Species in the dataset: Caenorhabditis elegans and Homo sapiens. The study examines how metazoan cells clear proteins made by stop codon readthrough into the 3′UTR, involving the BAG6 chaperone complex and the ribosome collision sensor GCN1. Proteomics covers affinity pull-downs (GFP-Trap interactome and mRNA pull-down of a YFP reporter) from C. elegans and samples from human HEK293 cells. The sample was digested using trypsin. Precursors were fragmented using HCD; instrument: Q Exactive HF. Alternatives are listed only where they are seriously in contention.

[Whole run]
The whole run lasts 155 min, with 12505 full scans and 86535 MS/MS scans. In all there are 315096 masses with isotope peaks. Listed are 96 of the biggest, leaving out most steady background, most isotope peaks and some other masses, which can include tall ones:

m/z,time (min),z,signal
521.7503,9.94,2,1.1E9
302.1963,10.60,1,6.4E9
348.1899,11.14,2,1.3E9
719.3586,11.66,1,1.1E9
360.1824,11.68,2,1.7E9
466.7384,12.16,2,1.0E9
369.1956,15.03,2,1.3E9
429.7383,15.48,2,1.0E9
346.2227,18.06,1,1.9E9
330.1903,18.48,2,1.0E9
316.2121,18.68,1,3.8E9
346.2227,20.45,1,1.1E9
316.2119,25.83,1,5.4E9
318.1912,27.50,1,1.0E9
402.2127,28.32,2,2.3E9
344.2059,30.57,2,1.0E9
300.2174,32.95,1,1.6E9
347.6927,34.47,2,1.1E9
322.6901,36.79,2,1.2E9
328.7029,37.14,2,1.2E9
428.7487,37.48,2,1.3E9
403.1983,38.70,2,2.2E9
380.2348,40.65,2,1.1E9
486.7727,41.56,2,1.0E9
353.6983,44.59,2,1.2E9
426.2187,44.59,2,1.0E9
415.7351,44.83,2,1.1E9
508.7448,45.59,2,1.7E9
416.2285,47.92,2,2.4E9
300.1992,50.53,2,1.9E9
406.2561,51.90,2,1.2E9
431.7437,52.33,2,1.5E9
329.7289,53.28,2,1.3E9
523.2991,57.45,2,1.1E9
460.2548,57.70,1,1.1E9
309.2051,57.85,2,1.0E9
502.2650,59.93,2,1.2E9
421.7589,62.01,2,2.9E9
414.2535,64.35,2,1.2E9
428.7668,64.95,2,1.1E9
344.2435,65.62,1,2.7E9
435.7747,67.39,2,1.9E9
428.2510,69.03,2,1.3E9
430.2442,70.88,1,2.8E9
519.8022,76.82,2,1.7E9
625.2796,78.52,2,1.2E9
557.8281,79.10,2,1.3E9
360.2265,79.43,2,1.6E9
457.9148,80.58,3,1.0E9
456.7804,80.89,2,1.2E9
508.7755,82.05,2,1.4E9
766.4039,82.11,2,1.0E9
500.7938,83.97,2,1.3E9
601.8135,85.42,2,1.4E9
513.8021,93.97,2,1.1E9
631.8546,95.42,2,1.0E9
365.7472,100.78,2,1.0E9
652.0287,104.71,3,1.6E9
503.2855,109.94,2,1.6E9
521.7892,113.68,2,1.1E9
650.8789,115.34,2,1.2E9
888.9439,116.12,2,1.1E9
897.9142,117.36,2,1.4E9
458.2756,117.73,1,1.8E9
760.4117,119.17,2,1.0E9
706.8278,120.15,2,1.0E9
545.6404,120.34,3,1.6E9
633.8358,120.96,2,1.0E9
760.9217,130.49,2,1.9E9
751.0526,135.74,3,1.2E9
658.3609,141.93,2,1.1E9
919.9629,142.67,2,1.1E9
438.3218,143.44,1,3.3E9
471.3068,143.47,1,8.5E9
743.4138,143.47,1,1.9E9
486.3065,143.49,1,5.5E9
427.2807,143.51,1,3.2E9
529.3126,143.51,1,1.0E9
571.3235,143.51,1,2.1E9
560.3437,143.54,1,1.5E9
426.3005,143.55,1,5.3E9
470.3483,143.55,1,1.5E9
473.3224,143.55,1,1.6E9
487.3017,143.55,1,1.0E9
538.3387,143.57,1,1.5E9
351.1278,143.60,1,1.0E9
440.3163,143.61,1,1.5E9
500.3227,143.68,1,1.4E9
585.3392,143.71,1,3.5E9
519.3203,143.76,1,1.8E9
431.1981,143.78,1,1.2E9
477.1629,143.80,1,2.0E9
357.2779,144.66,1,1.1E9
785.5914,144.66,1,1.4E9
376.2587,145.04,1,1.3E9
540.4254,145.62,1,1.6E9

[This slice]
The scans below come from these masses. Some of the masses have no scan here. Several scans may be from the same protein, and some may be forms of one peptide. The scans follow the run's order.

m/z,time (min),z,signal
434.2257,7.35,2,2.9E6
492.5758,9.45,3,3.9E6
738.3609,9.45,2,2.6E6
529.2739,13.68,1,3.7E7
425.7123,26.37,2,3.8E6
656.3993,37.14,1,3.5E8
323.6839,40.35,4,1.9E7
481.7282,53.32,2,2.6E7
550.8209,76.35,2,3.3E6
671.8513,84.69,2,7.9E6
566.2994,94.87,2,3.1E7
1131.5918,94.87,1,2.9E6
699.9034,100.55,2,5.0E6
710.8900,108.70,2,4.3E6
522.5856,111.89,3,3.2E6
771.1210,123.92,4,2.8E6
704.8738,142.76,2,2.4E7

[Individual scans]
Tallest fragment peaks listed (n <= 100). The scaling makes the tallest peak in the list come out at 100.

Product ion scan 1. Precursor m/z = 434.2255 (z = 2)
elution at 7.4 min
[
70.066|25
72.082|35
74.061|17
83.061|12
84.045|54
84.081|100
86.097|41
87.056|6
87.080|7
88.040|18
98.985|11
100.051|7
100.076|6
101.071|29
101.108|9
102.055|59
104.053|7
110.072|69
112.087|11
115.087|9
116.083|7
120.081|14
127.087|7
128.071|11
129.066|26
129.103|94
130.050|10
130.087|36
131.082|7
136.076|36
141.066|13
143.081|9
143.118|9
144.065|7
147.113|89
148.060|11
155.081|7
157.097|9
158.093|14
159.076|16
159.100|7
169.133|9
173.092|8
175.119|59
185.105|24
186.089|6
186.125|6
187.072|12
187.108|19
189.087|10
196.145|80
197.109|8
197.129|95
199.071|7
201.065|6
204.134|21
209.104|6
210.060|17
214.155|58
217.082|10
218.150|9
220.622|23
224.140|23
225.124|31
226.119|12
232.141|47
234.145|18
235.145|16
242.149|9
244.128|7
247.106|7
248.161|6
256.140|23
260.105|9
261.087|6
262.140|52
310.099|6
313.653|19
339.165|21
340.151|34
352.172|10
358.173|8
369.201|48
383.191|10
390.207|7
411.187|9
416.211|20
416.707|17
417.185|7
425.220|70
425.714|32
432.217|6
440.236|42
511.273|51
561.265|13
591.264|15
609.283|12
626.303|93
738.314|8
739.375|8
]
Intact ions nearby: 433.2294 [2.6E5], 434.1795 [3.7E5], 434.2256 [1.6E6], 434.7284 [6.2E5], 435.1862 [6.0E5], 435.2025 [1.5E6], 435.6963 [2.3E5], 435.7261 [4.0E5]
Rank 1: QLDAAHGR
Match confidence: 99%
Protein: Hepatocyte growth factor-regulated tyrosine kinase substrate (hgrs-1, Q17796)
Peak labels:
84.05: imm Q-NH3
86.10: imm L/I
88.04: imm D
101.07: a1
110.07: imm H
112.09: imm R-NH3
158.09: y1-NH3
175.12: y1
214.16: a2
220.62: y4^2
224.14: b2-H2O
225.12: b2-NH3
232.14: y2
242.15: b2
256.14: y5^2
313.65: y6^2
339.17: b3-H2O
340.15: b3-NH3
352.17: y3-NH3
369.20: y3
411.19: b4-NH3
425.22: precursor-H2O^2
425.71: precursor-NH3^2
440.24: y4
511.27: y5
609.28: y6-NH3
626.30: y6
739.38: y7

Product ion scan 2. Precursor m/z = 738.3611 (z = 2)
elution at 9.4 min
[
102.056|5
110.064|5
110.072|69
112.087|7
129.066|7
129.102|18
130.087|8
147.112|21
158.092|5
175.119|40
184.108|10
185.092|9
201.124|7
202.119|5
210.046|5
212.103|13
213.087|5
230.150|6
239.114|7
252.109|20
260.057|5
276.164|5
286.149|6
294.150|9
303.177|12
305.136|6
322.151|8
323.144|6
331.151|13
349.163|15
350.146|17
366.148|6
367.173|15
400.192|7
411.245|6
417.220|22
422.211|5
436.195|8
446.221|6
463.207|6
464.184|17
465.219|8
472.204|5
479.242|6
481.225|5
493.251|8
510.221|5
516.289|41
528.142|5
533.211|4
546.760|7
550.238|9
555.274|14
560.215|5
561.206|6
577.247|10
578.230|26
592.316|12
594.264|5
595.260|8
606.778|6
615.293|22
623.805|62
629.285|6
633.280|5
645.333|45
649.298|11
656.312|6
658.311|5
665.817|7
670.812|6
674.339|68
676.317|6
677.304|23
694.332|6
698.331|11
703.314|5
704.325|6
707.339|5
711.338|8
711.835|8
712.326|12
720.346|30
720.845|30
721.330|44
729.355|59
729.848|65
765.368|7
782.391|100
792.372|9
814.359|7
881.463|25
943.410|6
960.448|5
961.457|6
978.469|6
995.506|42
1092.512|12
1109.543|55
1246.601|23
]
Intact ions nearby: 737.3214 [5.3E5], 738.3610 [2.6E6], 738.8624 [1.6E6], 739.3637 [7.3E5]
Rank 1: QTHNNVHEVNQR
Match confidence: 99%
Protein: COP9/Signalosome and eIF3 complex-shared subunit 1 (cif-1, Q94261)
Peak labels:
102.06: imm E
110.07: imm H
112.09: imm R-NH3
158.09: y1-NH3
175.12: y1
202.12: a2
212.10: b2-H2O
213.09: b2-NH3
239.11: internal-TH
252.11: internal-HN
286.15: y2-NH3
303.18: y2
349.16: b3-H2O
350.15: b3-NH3
367.17: b3
400.19: y3-NH3
417.22: y3
463.21: b4-H2O
464.18: b4-NH3
465.22: internal-HNNV
472.20: b8-NH3^2
516.29: y4
546.76: y9-NH3^2
555.27: y9^2
577.25: b5-H2O
578.23: b5-NH3
595.26: b5
615.29: y10-NH3^2
623.81: y10^2
645.33: y5
665.82: y11-NH3^2
674.34: y11^2
676.32: b6-H2O
677.30: b6-NH3
694.33: b6
729.36: precursor-H2O^2
729.85: precursor-NH3^2
765.37: y6-NH3
782.39: y6
814.36: b7-NH3
881.46: y7
943.41: b8-NH3
978.47: y8-NH3
995.51: y8
1092.51: y9-NH3
1109.54: y9
1246.60: y10

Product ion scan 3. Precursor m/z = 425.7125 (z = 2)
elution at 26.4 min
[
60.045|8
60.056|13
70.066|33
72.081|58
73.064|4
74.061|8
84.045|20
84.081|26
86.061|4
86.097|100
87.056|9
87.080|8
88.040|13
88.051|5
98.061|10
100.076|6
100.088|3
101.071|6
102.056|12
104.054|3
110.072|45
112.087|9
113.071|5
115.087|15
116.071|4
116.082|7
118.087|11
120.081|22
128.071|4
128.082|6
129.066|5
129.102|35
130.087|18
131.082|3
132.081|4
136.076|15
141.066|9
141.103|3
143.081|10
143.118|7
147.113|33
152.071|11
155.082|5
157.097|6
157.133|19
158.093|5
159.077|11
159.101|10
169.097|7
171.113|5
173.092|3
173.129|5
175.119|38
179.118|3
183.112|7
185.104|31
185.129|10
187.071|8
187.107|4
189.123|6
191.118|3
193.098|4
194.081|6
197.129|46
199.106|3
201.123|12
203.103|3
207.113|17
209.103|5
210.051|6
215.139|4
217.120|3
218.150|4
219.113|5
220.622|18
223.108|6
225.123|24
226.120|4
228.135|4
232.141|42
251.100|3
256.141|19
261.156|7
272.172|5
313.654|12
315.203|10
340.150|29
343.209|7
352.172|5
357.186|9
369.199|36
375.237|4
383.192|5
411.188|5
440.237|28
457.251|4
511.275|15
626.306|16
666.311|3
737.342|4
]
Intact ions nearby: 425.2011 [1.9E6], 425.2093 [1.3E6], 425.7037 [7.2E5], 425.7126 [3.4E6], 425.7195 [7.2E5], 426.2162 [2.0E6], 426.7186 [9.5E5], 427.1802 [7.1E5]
Relative to scan 1, this peptide measures about 17.03 Da lighter. Recurring here: scan 1's y2, y3, y4, y4^2, y5, y5^2, y6 and y6^2. Shifted by that mass: that scan's b2 to 225.12.
Rank 1: [Gln->pyro-Glu]-QLDAAHGR
Match confidence: 99%
Protein: Hepatocyte growth factor-regulated tyrosine kinase substrate (hgrs-1, Q17796)
Peak labels:
84.05: a1
86.10: imm L/I
88.04: imm D
101.07: imm Q
110.07: imm H
112.09: imm R-NH3
115.09: internal-AA-CO
143.08: internal-AA
158.09: y1-NH3
159.08: internal-DA-CO
175.12: y1
187.07: internal-DA
197.13: a2
207.11: b2-H2O
209.10: internal-AH
220.62: y4^2
225.12: b2
232.14: y2
256.14: y5^2
313.65: y6^2
340.15: b3
352.17: y3-NH3
369.20: y3
383.19: a4
411.19: b4
440.24: y4
511.28: y5
626.31: y6

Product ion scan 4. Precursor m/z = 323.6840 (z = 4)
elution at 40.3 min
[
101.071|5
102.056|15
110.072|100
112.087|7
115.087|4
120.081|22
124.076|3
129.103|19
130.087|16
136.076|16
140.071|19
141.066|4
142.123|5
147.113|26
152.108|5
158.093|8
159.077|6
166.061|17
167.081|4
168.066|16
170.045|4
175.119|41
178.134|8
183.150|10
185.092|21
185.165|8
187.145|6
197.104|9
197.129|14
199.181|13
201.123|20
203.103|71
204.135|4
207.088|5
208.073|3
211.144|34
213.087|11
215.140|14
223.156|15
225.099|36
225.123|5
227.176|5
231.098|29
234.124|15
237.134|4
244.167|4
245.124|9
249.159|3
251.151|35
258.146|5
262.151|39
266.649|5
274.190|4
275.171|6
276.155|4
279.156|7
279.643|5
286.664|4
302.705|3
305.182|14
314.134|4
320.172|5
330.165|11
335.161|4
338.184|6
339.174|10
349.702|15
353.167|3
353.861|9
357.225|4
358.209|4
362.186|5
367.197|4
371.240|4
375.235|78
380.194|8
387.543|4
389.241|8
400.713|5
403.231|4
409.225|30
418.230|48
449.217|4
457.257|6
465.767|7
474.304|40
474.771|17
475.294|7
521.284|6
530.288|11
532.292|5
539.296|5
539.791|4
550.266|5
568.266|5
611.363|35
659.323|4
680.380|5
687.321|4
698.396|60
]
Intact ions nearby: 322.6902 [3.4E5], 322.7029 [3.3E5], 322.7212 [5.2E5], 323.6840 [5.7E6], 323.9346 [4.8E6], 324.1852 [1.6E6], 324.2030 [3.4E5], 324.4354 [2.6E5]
Rank 1: LTELHSHVLSR
Match confidence: 99%
Protein: Hepatocyte growth factor-regulated tyrosine kinase substrate (hgrs-1, Q17796)
Peak labels:
102.06: imm E
110.07: imm H
112.09: imm R-NH3
158.09: y1-NH3
175.12: y1
187.15: a2
197.10: internal-HS-CO
197.13: b2-H2O
201.12: internal-LS
203.10: internal-TE-CO
207.09: internal-HS-H2O
213.09: internal-TE-H2O
215.14: b2
223.16: internal-LH-CO
225.10: internal-HS
231.10: internal-TE
237.13: internal-HV
245.12: y2-NH3
251.15: internal-LH
262.15: y2
279.16: y7^3
320.17: internal-LHS-H2O
338.18: internal-LHS
349.70: y6^2
357.23: y3-H2O
358.21: y3-NH3
362.19: internal-ELH-H2O
375.24: y3
380.19: internal-ELH
409.23: y7-H2O^2
418.23: y7^2
465.77: y8-H2O^2
474.30: y4
474.77: y8^2
530.29: y9-H2O^2
539.30: y9^2
611.36: y5
680.38: y6-H2O
698.40: y6

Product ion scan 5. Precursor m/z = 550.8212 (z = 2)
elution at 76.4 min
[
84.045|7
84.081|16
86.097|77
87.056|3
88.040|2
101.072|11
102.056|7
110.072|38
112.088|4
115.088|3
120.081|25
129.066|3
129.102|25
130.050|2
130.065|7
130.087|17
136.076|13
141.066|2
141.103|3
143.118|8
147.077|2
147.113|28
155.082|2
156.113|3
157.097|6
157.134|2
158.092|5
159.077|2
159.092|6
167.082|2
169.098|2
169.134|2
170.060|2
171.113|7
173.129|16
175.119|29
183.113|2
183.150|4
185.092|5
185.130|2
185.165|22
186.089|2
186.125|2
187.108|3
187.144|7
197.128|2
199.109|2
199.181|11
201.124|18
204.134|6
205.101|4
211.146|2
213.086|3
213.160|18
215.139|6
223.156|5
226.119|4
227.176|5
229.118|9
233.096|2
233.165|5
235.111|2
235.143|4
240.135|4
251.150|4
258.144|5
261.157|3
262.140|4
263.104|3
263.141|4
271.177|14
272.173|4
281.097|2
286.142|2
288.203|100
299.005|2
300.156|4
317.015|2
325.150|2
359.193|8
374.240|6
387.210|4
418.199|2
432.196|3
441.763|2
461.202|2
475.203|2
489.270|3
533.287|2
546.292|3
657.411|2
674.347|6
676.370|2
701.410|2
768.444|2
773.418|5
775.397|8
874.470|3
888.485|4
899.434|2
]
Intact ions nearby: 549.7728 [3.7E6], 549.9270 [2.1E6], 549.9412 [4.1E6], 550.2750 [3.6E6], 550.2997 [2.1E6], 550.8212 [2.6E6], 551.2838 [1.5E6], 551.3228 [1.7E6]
Rank 1: VLITGAGN[Deamidated]GLGK
Match confidence: 99%
Protein: Short-chain dehydrogenase/reductase 3 (dhs-4, O18030)
Peak labels:
84.08: imm K-NH3
86.10: imm L/I
129.10: y1-H2O
130.09: y1-NH3
147.11: y1
185.17: a2
186.09: internal-GAG
186.13: y2-H2O
187.11: y2-NH3
204.13: y2
213.16: b2
286.14: internal-N[Deamidated]GL
374.24: y4
489.27: y5
546.29: y6
674.35: y8
775.40: y9
888.49: y10

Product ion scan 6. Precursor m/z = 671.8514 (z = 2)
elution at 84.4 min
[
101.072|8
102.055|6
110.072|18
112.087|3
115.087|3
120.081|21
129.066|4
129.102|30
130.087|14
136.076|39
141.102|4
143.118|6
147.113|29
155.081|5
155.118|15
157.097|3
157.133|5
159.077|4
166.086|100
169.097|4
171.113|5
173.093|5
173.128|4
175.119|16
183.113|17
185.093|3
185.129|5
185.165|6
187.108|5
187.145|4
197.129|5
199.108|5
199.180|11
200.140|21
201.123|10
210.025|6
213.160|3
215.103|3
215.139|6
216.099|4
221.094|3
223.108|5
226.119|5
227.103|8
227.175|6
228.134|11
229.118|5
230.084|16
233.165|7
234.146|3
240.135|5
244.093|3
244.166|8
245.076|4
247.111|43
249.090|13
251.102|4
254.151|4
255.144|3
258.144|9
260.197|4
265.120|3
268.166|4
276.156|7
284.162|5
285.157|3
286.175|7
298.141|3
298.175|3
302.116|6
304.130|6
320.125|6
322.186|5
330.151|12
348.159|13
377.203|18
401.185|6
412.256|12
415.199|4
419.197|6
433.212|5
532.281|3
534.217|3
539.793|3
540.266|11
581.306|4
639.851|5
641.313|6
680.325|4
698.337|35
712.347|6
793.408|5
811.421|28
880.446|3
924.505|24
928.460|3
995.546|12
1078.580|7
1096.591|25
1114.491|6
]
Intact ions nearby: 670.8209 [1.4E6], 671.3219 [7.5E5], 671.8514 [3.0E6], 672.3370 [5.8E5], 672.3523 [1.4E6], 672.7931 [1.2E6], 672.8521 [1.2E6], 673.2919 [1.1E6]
Rank 1: VM[Oxidation]TALLGTYTEK
Match confidence: 99%
Protein: COP9/Signalosome and eIF3 complex-shared subunit 1 (cif-1, Q94261)
Peak labels:
102.06: imm E
129.10: y1-H2O
130.09: y1-NH3
136.08: imm Y
147.11: y1
183.11: b2-CH4SO
247.11: b2
258.14: y2-H2O
268.17: internal-TAL-H2O
276.16: y2
284.16: b3-CH4SO
286.18: internal-TAL
302.12: internal-M[Oxidation]TA-H2O
320.13: internal-M[Oxidation]TA
330.15: b3-H2O
348.16: b3
377.20: y3
401.19: b4-H2O
419.20: b4
433.21: internal-M[Oxidation]TAL
532.28: b5
539.79: y10-H2O^2
540.27: y4
639.85: precursor-CH4SO^2
641.31: y5
680.33: y6-H2O
698.34: y6
793.41: y7-H2O
811.42: y7
924.51: y8
995.55: y9
1078.58: y10-H2O
1096.59: y10

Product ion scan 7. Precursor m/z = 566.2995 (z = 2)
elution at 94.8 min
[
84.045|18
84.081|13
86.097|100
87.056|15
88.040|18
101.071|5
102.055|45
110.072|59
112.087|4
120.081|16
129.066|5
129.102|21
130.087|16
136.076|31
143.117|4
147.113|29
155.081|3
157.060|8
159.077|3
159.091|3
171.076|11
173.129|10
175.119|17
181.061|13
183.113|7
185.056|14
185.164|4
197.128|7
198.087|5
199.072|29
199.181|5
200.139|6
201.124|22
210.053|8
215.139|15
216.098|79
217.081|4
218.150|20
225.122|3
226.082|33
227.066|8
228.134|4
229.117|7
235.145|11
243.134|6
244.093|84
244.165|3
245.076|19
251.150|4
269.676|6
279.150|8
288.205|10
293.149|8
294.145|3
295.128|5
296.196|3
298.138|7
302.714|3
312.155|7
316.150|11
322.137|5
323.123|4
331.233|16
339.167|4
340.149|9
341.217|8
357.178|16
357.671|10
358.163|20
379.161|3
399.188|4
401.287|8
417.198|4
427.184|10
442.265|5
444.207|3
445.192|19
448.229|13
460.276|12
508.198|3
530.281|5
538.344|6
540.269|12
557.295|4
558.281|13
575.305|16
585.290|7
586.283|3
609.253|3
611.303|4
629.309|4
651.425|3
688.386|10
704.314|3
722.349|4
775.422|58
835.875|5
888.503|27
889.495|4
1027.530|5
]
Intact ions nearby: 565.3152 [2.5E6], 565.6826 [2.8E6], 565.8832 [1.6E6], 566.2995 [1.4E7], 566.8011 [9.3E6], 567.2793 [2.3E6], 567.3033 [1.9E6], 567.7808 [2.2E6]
Rank 1: NEISLDELAK
Match confidence: 99%
Protein: COP9/Signalosome and eIF3 complex-shared subunit 1 (cif-1, Q94261)
Peak labels:
84.05: imm E-H2O
84.08: imm K-NH3
86.10: imm L/I
87.06: a1
88.04: imm D
102.06: imm E
129.10: y1-H2O
130.09: y1-NH3
147.11: y1
200.14: y2-H2O
201.12: y2-NH3
215.14: internal-EI-CO
216.10: a2
217.08: internal-DE-CO
218.15: y2
225.12: internal-EI-H2O
226.08: b2-H2O
227.07: b2-NH3
229.12: internal-LD
243.13: internal-EI
244.09: b2
245.08: internal-DE
279.15: y5-H2O^2
298.14: internal-SLD-H2O
316.15: internal-SLD
331.23: y3
339.17: b3-H2O
340.15: b3-NH3
357.18: b3
358.16: internal-LDE
427.18: b4-NH3
442.27: y4-H2O
444.21: b4
445.19: internal-SLDE
460.28: y4
540.27: b5-NH3
557.30: b5
558.28: y5-NH3
575.31: y5
688.39: y6
775.42: y7
888.50: y8

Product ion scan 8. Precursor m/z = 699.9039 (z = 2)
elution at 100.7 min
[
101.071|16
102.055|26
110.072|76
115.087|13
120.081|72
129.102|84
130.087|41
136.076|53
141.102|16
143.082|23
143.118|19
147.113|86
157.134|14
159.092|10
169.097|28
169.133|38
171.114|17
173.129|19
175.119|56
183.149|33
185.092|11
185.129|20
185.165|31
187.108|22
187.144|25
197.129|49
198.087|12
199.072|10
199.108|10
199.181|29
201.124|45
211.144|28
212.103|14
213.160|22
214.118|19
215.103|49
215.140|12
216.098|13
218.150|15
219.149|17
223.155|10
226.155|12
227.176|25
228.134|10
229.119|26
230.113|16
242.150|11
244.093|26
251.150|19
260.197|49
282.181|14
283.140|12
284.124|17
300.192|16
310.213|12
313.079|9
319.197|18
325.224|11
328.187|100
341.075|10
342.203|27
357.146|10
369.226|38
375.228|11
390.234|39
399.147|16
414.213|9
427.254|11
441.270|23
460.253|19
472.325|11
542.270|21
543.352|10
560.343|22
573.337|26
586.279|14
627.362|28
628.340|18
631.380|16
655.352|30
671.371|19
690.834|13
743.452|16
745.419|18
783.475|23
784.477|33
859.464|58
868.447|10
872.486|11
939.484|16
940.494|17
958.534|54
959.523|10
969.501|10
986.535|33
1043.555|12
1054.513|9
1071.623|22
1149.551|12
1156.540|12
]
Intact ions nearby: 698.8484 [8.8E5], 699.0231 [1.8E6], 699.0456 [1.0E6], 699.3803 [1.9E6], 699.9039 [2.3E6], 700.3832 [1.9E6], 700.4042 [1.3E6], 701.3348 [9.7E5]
Rank 1: VDILVNNAGIATAK
Match confidence: 99%
Protein: Short-chain dehydrogenase/reductase 3 (dhs-4, O18030)
Peak labels:
129.10: y1-H2O
130.09: y1-NH3
147.11: y1
187.11: a2
201.12: y2-NH3
215.10: b2
218.15: y2
242.15: internal-AGI
300.19: a3
319.20: y3
328.19: b3
342.20: internal-DIL
390.23: y4
441.27: b4
560.34: y6
631.38: y7
745.42: y8
859.46: y9
958.53: y10
1071.62: y11
Looks chimeric with: RGAEQIPADDEEPIIGIRD [z=3] - b4 414.21, y4 460.25, b5 542.27, y5 573.34, b6 655.35, y7 783.48

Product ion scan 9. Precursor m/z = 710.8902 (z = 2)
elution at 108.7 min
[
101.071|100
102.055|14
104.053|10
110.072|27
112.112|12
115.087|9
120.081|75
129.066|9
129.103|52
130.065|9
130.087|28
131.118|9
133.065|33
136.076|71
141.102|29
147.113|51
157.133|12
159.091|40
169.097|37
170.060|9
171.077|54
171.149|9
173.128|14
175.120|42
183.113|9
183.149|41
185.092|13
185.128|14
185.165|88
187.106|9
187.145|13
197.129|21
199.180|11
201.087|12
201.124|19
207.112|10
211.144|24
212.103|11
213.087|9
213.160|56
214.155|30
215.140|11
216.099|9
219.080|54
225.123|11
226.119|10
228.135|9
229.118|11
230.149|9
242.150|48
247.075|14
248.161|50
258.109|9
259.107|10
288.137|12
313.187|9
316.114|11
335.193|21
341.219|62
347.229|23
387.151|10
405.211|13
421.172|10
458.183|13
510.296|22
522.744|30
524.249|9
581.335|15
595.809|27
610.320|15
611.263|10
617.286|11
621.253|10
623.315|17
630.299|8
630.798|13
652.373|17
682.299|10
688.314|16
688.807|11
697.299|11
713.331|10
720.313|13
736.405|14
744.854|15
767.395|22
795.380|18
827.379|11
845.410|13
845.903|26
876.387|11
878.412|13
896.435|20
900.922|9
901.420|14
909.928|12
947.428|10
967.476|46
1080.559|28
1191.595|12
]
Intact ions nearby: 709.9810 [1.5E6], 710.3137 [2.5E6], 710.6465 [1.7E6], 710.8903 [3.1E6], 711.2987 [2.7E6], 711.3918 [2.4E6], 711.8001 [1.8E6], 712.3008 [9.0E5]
Rank 1: VLQLAEDAAYVTK
Match confidence: 99%
Protein: Vacuolar-sorting protein SNF8 (vps-22, Q18258)
Peak labels:
101.07: imm Q
102.06: imm E
129.10: y1-H2O
130.09: y1-NH3
136.08: imm Y
147.11: y1
185.17: a2
213.16: b2
230.15: y2-H2O
248.16: y2
258.11: internal-DAA
313.19: internal-QLA
316.11: internal-AED
341.22: b3
347.23: y3
387.15: internal-AEDA
405.21: internal-AAYV
421.17: internal-DAAY
510.30: y4
581.34: y5
595.81: y11-H2O^2
652.37: y6
767.40: y7
896.44: y8
967.48: y9
1080.56: y10
1191.60: y11-NH3

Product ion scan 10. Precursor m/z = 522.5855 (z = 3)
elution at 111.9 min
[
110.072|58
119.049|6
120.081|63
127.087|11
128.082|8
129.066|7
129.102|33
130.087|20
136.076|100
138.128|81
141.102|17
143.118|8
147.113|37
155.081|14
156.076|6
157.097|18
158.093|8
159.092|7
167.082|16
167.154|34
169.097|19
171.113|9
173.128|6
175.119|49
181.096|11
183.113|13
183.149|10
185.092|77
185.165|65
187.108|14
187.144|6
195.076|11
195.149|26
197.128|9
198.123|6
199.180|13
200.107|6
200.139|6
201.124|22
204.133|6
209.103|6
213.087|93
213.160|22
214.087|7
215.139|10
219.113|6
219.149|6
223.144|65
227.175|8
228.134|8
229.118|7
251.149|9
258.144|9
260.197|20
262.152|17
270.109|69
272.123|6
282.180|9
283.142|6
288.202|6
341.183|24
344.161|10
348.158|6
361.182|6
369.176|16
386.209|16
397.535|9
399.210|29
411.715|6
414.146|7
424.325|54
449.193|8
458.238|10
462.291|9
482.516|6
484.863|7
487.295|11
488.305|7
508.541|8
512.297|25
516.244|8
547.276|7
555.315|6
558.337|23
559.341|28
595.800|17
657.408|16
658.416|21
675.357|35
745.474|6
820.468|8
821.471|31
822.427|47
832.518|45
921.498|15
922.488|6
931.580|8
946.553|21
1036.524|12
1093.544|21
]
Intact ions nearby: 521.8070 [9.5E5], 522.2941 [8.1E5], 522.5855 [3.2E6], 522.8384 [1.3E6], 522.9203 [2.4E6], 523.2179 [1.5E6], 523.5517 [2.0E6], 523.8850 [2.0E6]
Rank 1: unknown

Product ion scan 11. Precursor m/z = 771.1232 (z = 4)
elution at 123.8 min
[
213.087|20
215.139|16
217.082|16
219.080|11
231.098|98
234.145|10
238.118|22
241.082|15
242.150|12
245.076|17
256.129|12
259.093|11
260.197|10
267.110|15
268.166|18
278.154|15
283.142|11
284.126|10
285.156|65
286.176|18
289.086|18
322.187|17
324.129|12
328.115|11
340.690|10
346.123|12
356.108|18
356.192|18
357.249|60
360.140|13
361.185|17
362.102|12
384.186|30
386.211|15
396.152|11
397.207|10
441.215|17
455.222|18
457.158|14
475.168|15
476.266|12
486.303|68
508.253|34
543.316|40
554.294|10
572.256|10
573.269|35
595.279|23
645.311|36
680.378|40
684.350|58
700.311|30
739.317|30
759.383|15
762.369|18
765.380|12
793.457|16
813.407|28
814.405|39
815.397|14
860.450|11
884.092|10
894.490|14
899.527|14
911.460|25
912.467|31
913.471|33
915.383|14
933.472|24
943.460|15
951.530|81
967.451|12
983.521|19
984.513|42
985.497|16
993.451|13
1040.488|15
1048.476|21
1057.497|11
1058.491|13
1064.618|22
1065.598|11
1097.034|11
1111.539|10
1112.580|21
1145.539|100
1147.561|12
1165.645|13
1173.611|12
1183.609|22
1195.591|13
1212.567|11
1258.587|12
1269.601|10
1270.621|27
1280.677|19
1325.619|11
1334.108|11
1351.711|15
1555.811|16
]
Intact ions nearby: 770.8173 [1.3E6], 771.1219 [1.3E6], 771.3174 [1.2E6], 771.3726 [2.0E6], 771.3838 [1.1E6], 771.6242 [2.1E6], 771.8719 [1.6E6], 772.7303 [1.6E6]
Rank 1: AITEEDETLEEHEGFADTLGTLHGEPIK
Match confidence: 99%
Protein: Dynein regulatory complex protein 10 (CELE_F02H6.3, O62132)
Peak labels:
260.20: y2
268.17: b3-H2O
284.13: internal-GEP
286.18: b3
324.13: internal-HEG
328.12: internal-DET-H2O
340.69: y6^2
346.12: internal-DET
357.25: y3
360.14: internal-TEE
396.15: internal-EEH
397.21: b4-H2O
475.17: internal-TEED
476.27: y9^2
543.32: y5
680.38: y6
765.38: y21^3
793.46: y7
894.49: y8
911.46: y17^2
951.53: y9
967.45: y18-NH3^2
1040.49: y19^2
1064.62: y10
1097.03: y20^2
1147.56: y21^2
1165.65: y11
1269.60: y23^2
1280.68: y12
1325.62: y24-NH3^2
1334.11: y24^2
1351.71: y13
1555.81: y15

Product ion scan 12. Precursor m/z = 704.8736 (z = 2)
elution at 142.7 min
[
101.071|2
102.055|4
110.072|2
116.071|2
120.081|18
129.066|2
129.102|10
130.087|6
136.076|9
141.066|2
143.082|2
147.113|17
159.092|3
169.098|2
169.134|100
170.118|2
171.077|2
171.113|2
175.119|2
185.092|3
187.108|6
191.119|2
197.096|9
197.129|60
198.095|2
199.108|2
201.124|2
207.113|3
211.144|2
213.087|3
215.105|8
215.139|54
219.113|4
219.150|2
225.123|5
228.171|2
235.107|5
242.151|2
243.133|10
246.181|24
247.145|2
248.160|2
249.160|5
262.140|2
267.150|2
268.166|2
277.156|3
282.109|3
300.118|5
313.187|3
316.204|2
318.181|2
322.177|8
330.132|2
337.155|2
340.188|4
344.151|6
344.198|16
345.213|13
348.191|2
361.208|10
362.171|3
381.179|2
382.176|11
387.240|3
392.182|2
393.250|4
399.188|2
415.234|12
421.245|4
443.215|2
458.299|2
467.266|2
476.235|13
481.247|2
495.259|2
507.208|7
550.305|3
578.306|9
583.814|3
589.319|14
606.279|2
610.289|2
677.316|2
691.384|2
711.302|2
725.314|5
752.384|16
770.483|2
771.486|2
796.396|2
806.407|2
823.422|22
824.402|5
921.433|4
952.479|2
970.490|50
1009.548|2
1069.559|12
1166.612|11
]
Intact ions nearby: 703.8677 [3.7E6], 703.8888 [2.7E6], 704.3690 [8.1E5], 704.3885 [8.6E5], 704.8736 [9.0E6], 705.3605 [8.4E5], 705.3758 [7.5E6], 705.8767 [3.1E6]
Rank 1: ELPVFAYIDDVK
Match confidence: 99%
Protein: COP9/Signalosome and eIF3 complex-shared subunit 1 (cif-1, Q94261)
Peak labels:
102.06: a1
120.08: imm F
129.10: y1-H2O
130.09: y1-NH3
136.08: imm Y
147.11: y1
169.13: internal-PV-CO
187.11: internal-DV-CO
191.12: internal-FA-CO
197.13: internal-PV
207.11: internal-AY-CO
211.14: internal-LP
215.11: internal-DV
215.14: a2
219.11: internal-FA
219.15: internal-VF-CO
225.12: b2-H2O
228.17: y2-H2O
235.11: internal-AY
243.13: b2
246.18: y2
247.15: internal-VF
249.16: internal-YI-CO
277.16: internal-YI
318.18: internal-VFA
322.18: b3-H2O
330.13: internal-DDV
340.19: b3
344.20: internal-PVF
348.19: internal-AYI
361.21: y3
382.18: internal-FAY
392.18: internal-YID
415.23: internal-PVFA
421.25: b4-H2O
443.22: internal-IDDV
476.24: y4
481.25: internal-VFAY
495.26: internal-FAYI
507.21: internal-YIDD
583.81: y10^2
589.32: y5
691.38: internal-PVFAYI
752.38: y6
823.42: y7
952.48: y8-H2O
970.49: y8
1069.56: y9
1166.61: y10

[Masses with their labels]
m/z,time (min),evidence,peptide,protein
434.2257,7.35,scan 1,QLDAAHGR,hgrs-1
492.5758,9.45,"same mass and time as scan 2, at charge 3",QTHNNVHEVNQR,cif-1
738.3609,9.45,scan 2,QTHNNVHEVNQR,cif-1
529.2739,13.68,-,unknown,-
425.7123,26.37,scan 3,[Gln->pyro-Glu]-QLDAAHGR,hgrs-1
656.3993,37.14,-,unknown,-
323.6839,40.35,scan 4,LTELHSHVLSR,hgrs-1
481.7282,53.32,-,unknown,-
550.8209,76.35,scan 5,VLITGAGN[Deamidated]GLGK,dhs-4
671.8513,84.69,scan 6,VM[Oxidation]TALLGTYTEK,cif-1
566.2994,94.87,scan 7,NEISLDELAK,cif-1
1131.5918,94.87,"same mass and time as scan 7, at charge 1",NEISLDELAK,cif-1
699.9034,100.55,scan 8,VDILVNNAGIATAK,dhs-4
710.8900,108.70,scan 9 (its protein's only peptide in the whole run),VLQLAEDAAYVTK,vps-22 (rests on one peptide)
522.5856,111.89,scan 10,unknown,-
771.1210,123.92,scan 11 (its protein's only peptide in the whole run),AITEEDETLEEHEGFADTLGTLHGEPIK,Dynein regulatory complex protein 10 (O62132) (rests on one peptide)
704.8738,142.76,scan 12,ELPVFAYIDDVK,cif-1

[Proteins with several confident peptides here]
- Scans 1, 3 and 4: 2 peptides of Hepatocyte growth factor-regulated tyrosine kinase substrate (hgrs-1, Q17796). These scans cover residues 230-237 and 442-452 of its 729 residues.
- Scans 2, 6, 7 and 12: 4 peptides of COP9/Signalosome and eIF3 complex-shared subunit 1 (cif-1, Q94261). These scans cover residues 6-17, 192-203, 301-310 and 375-386 of its 390 residues.
- Scans 5 and 8: 2 peptides of Short-chain dehydrogenase/reductase 3 (dhs-4, O18030). These scans cover residues 43-54 and 118-131 of its 305 residues.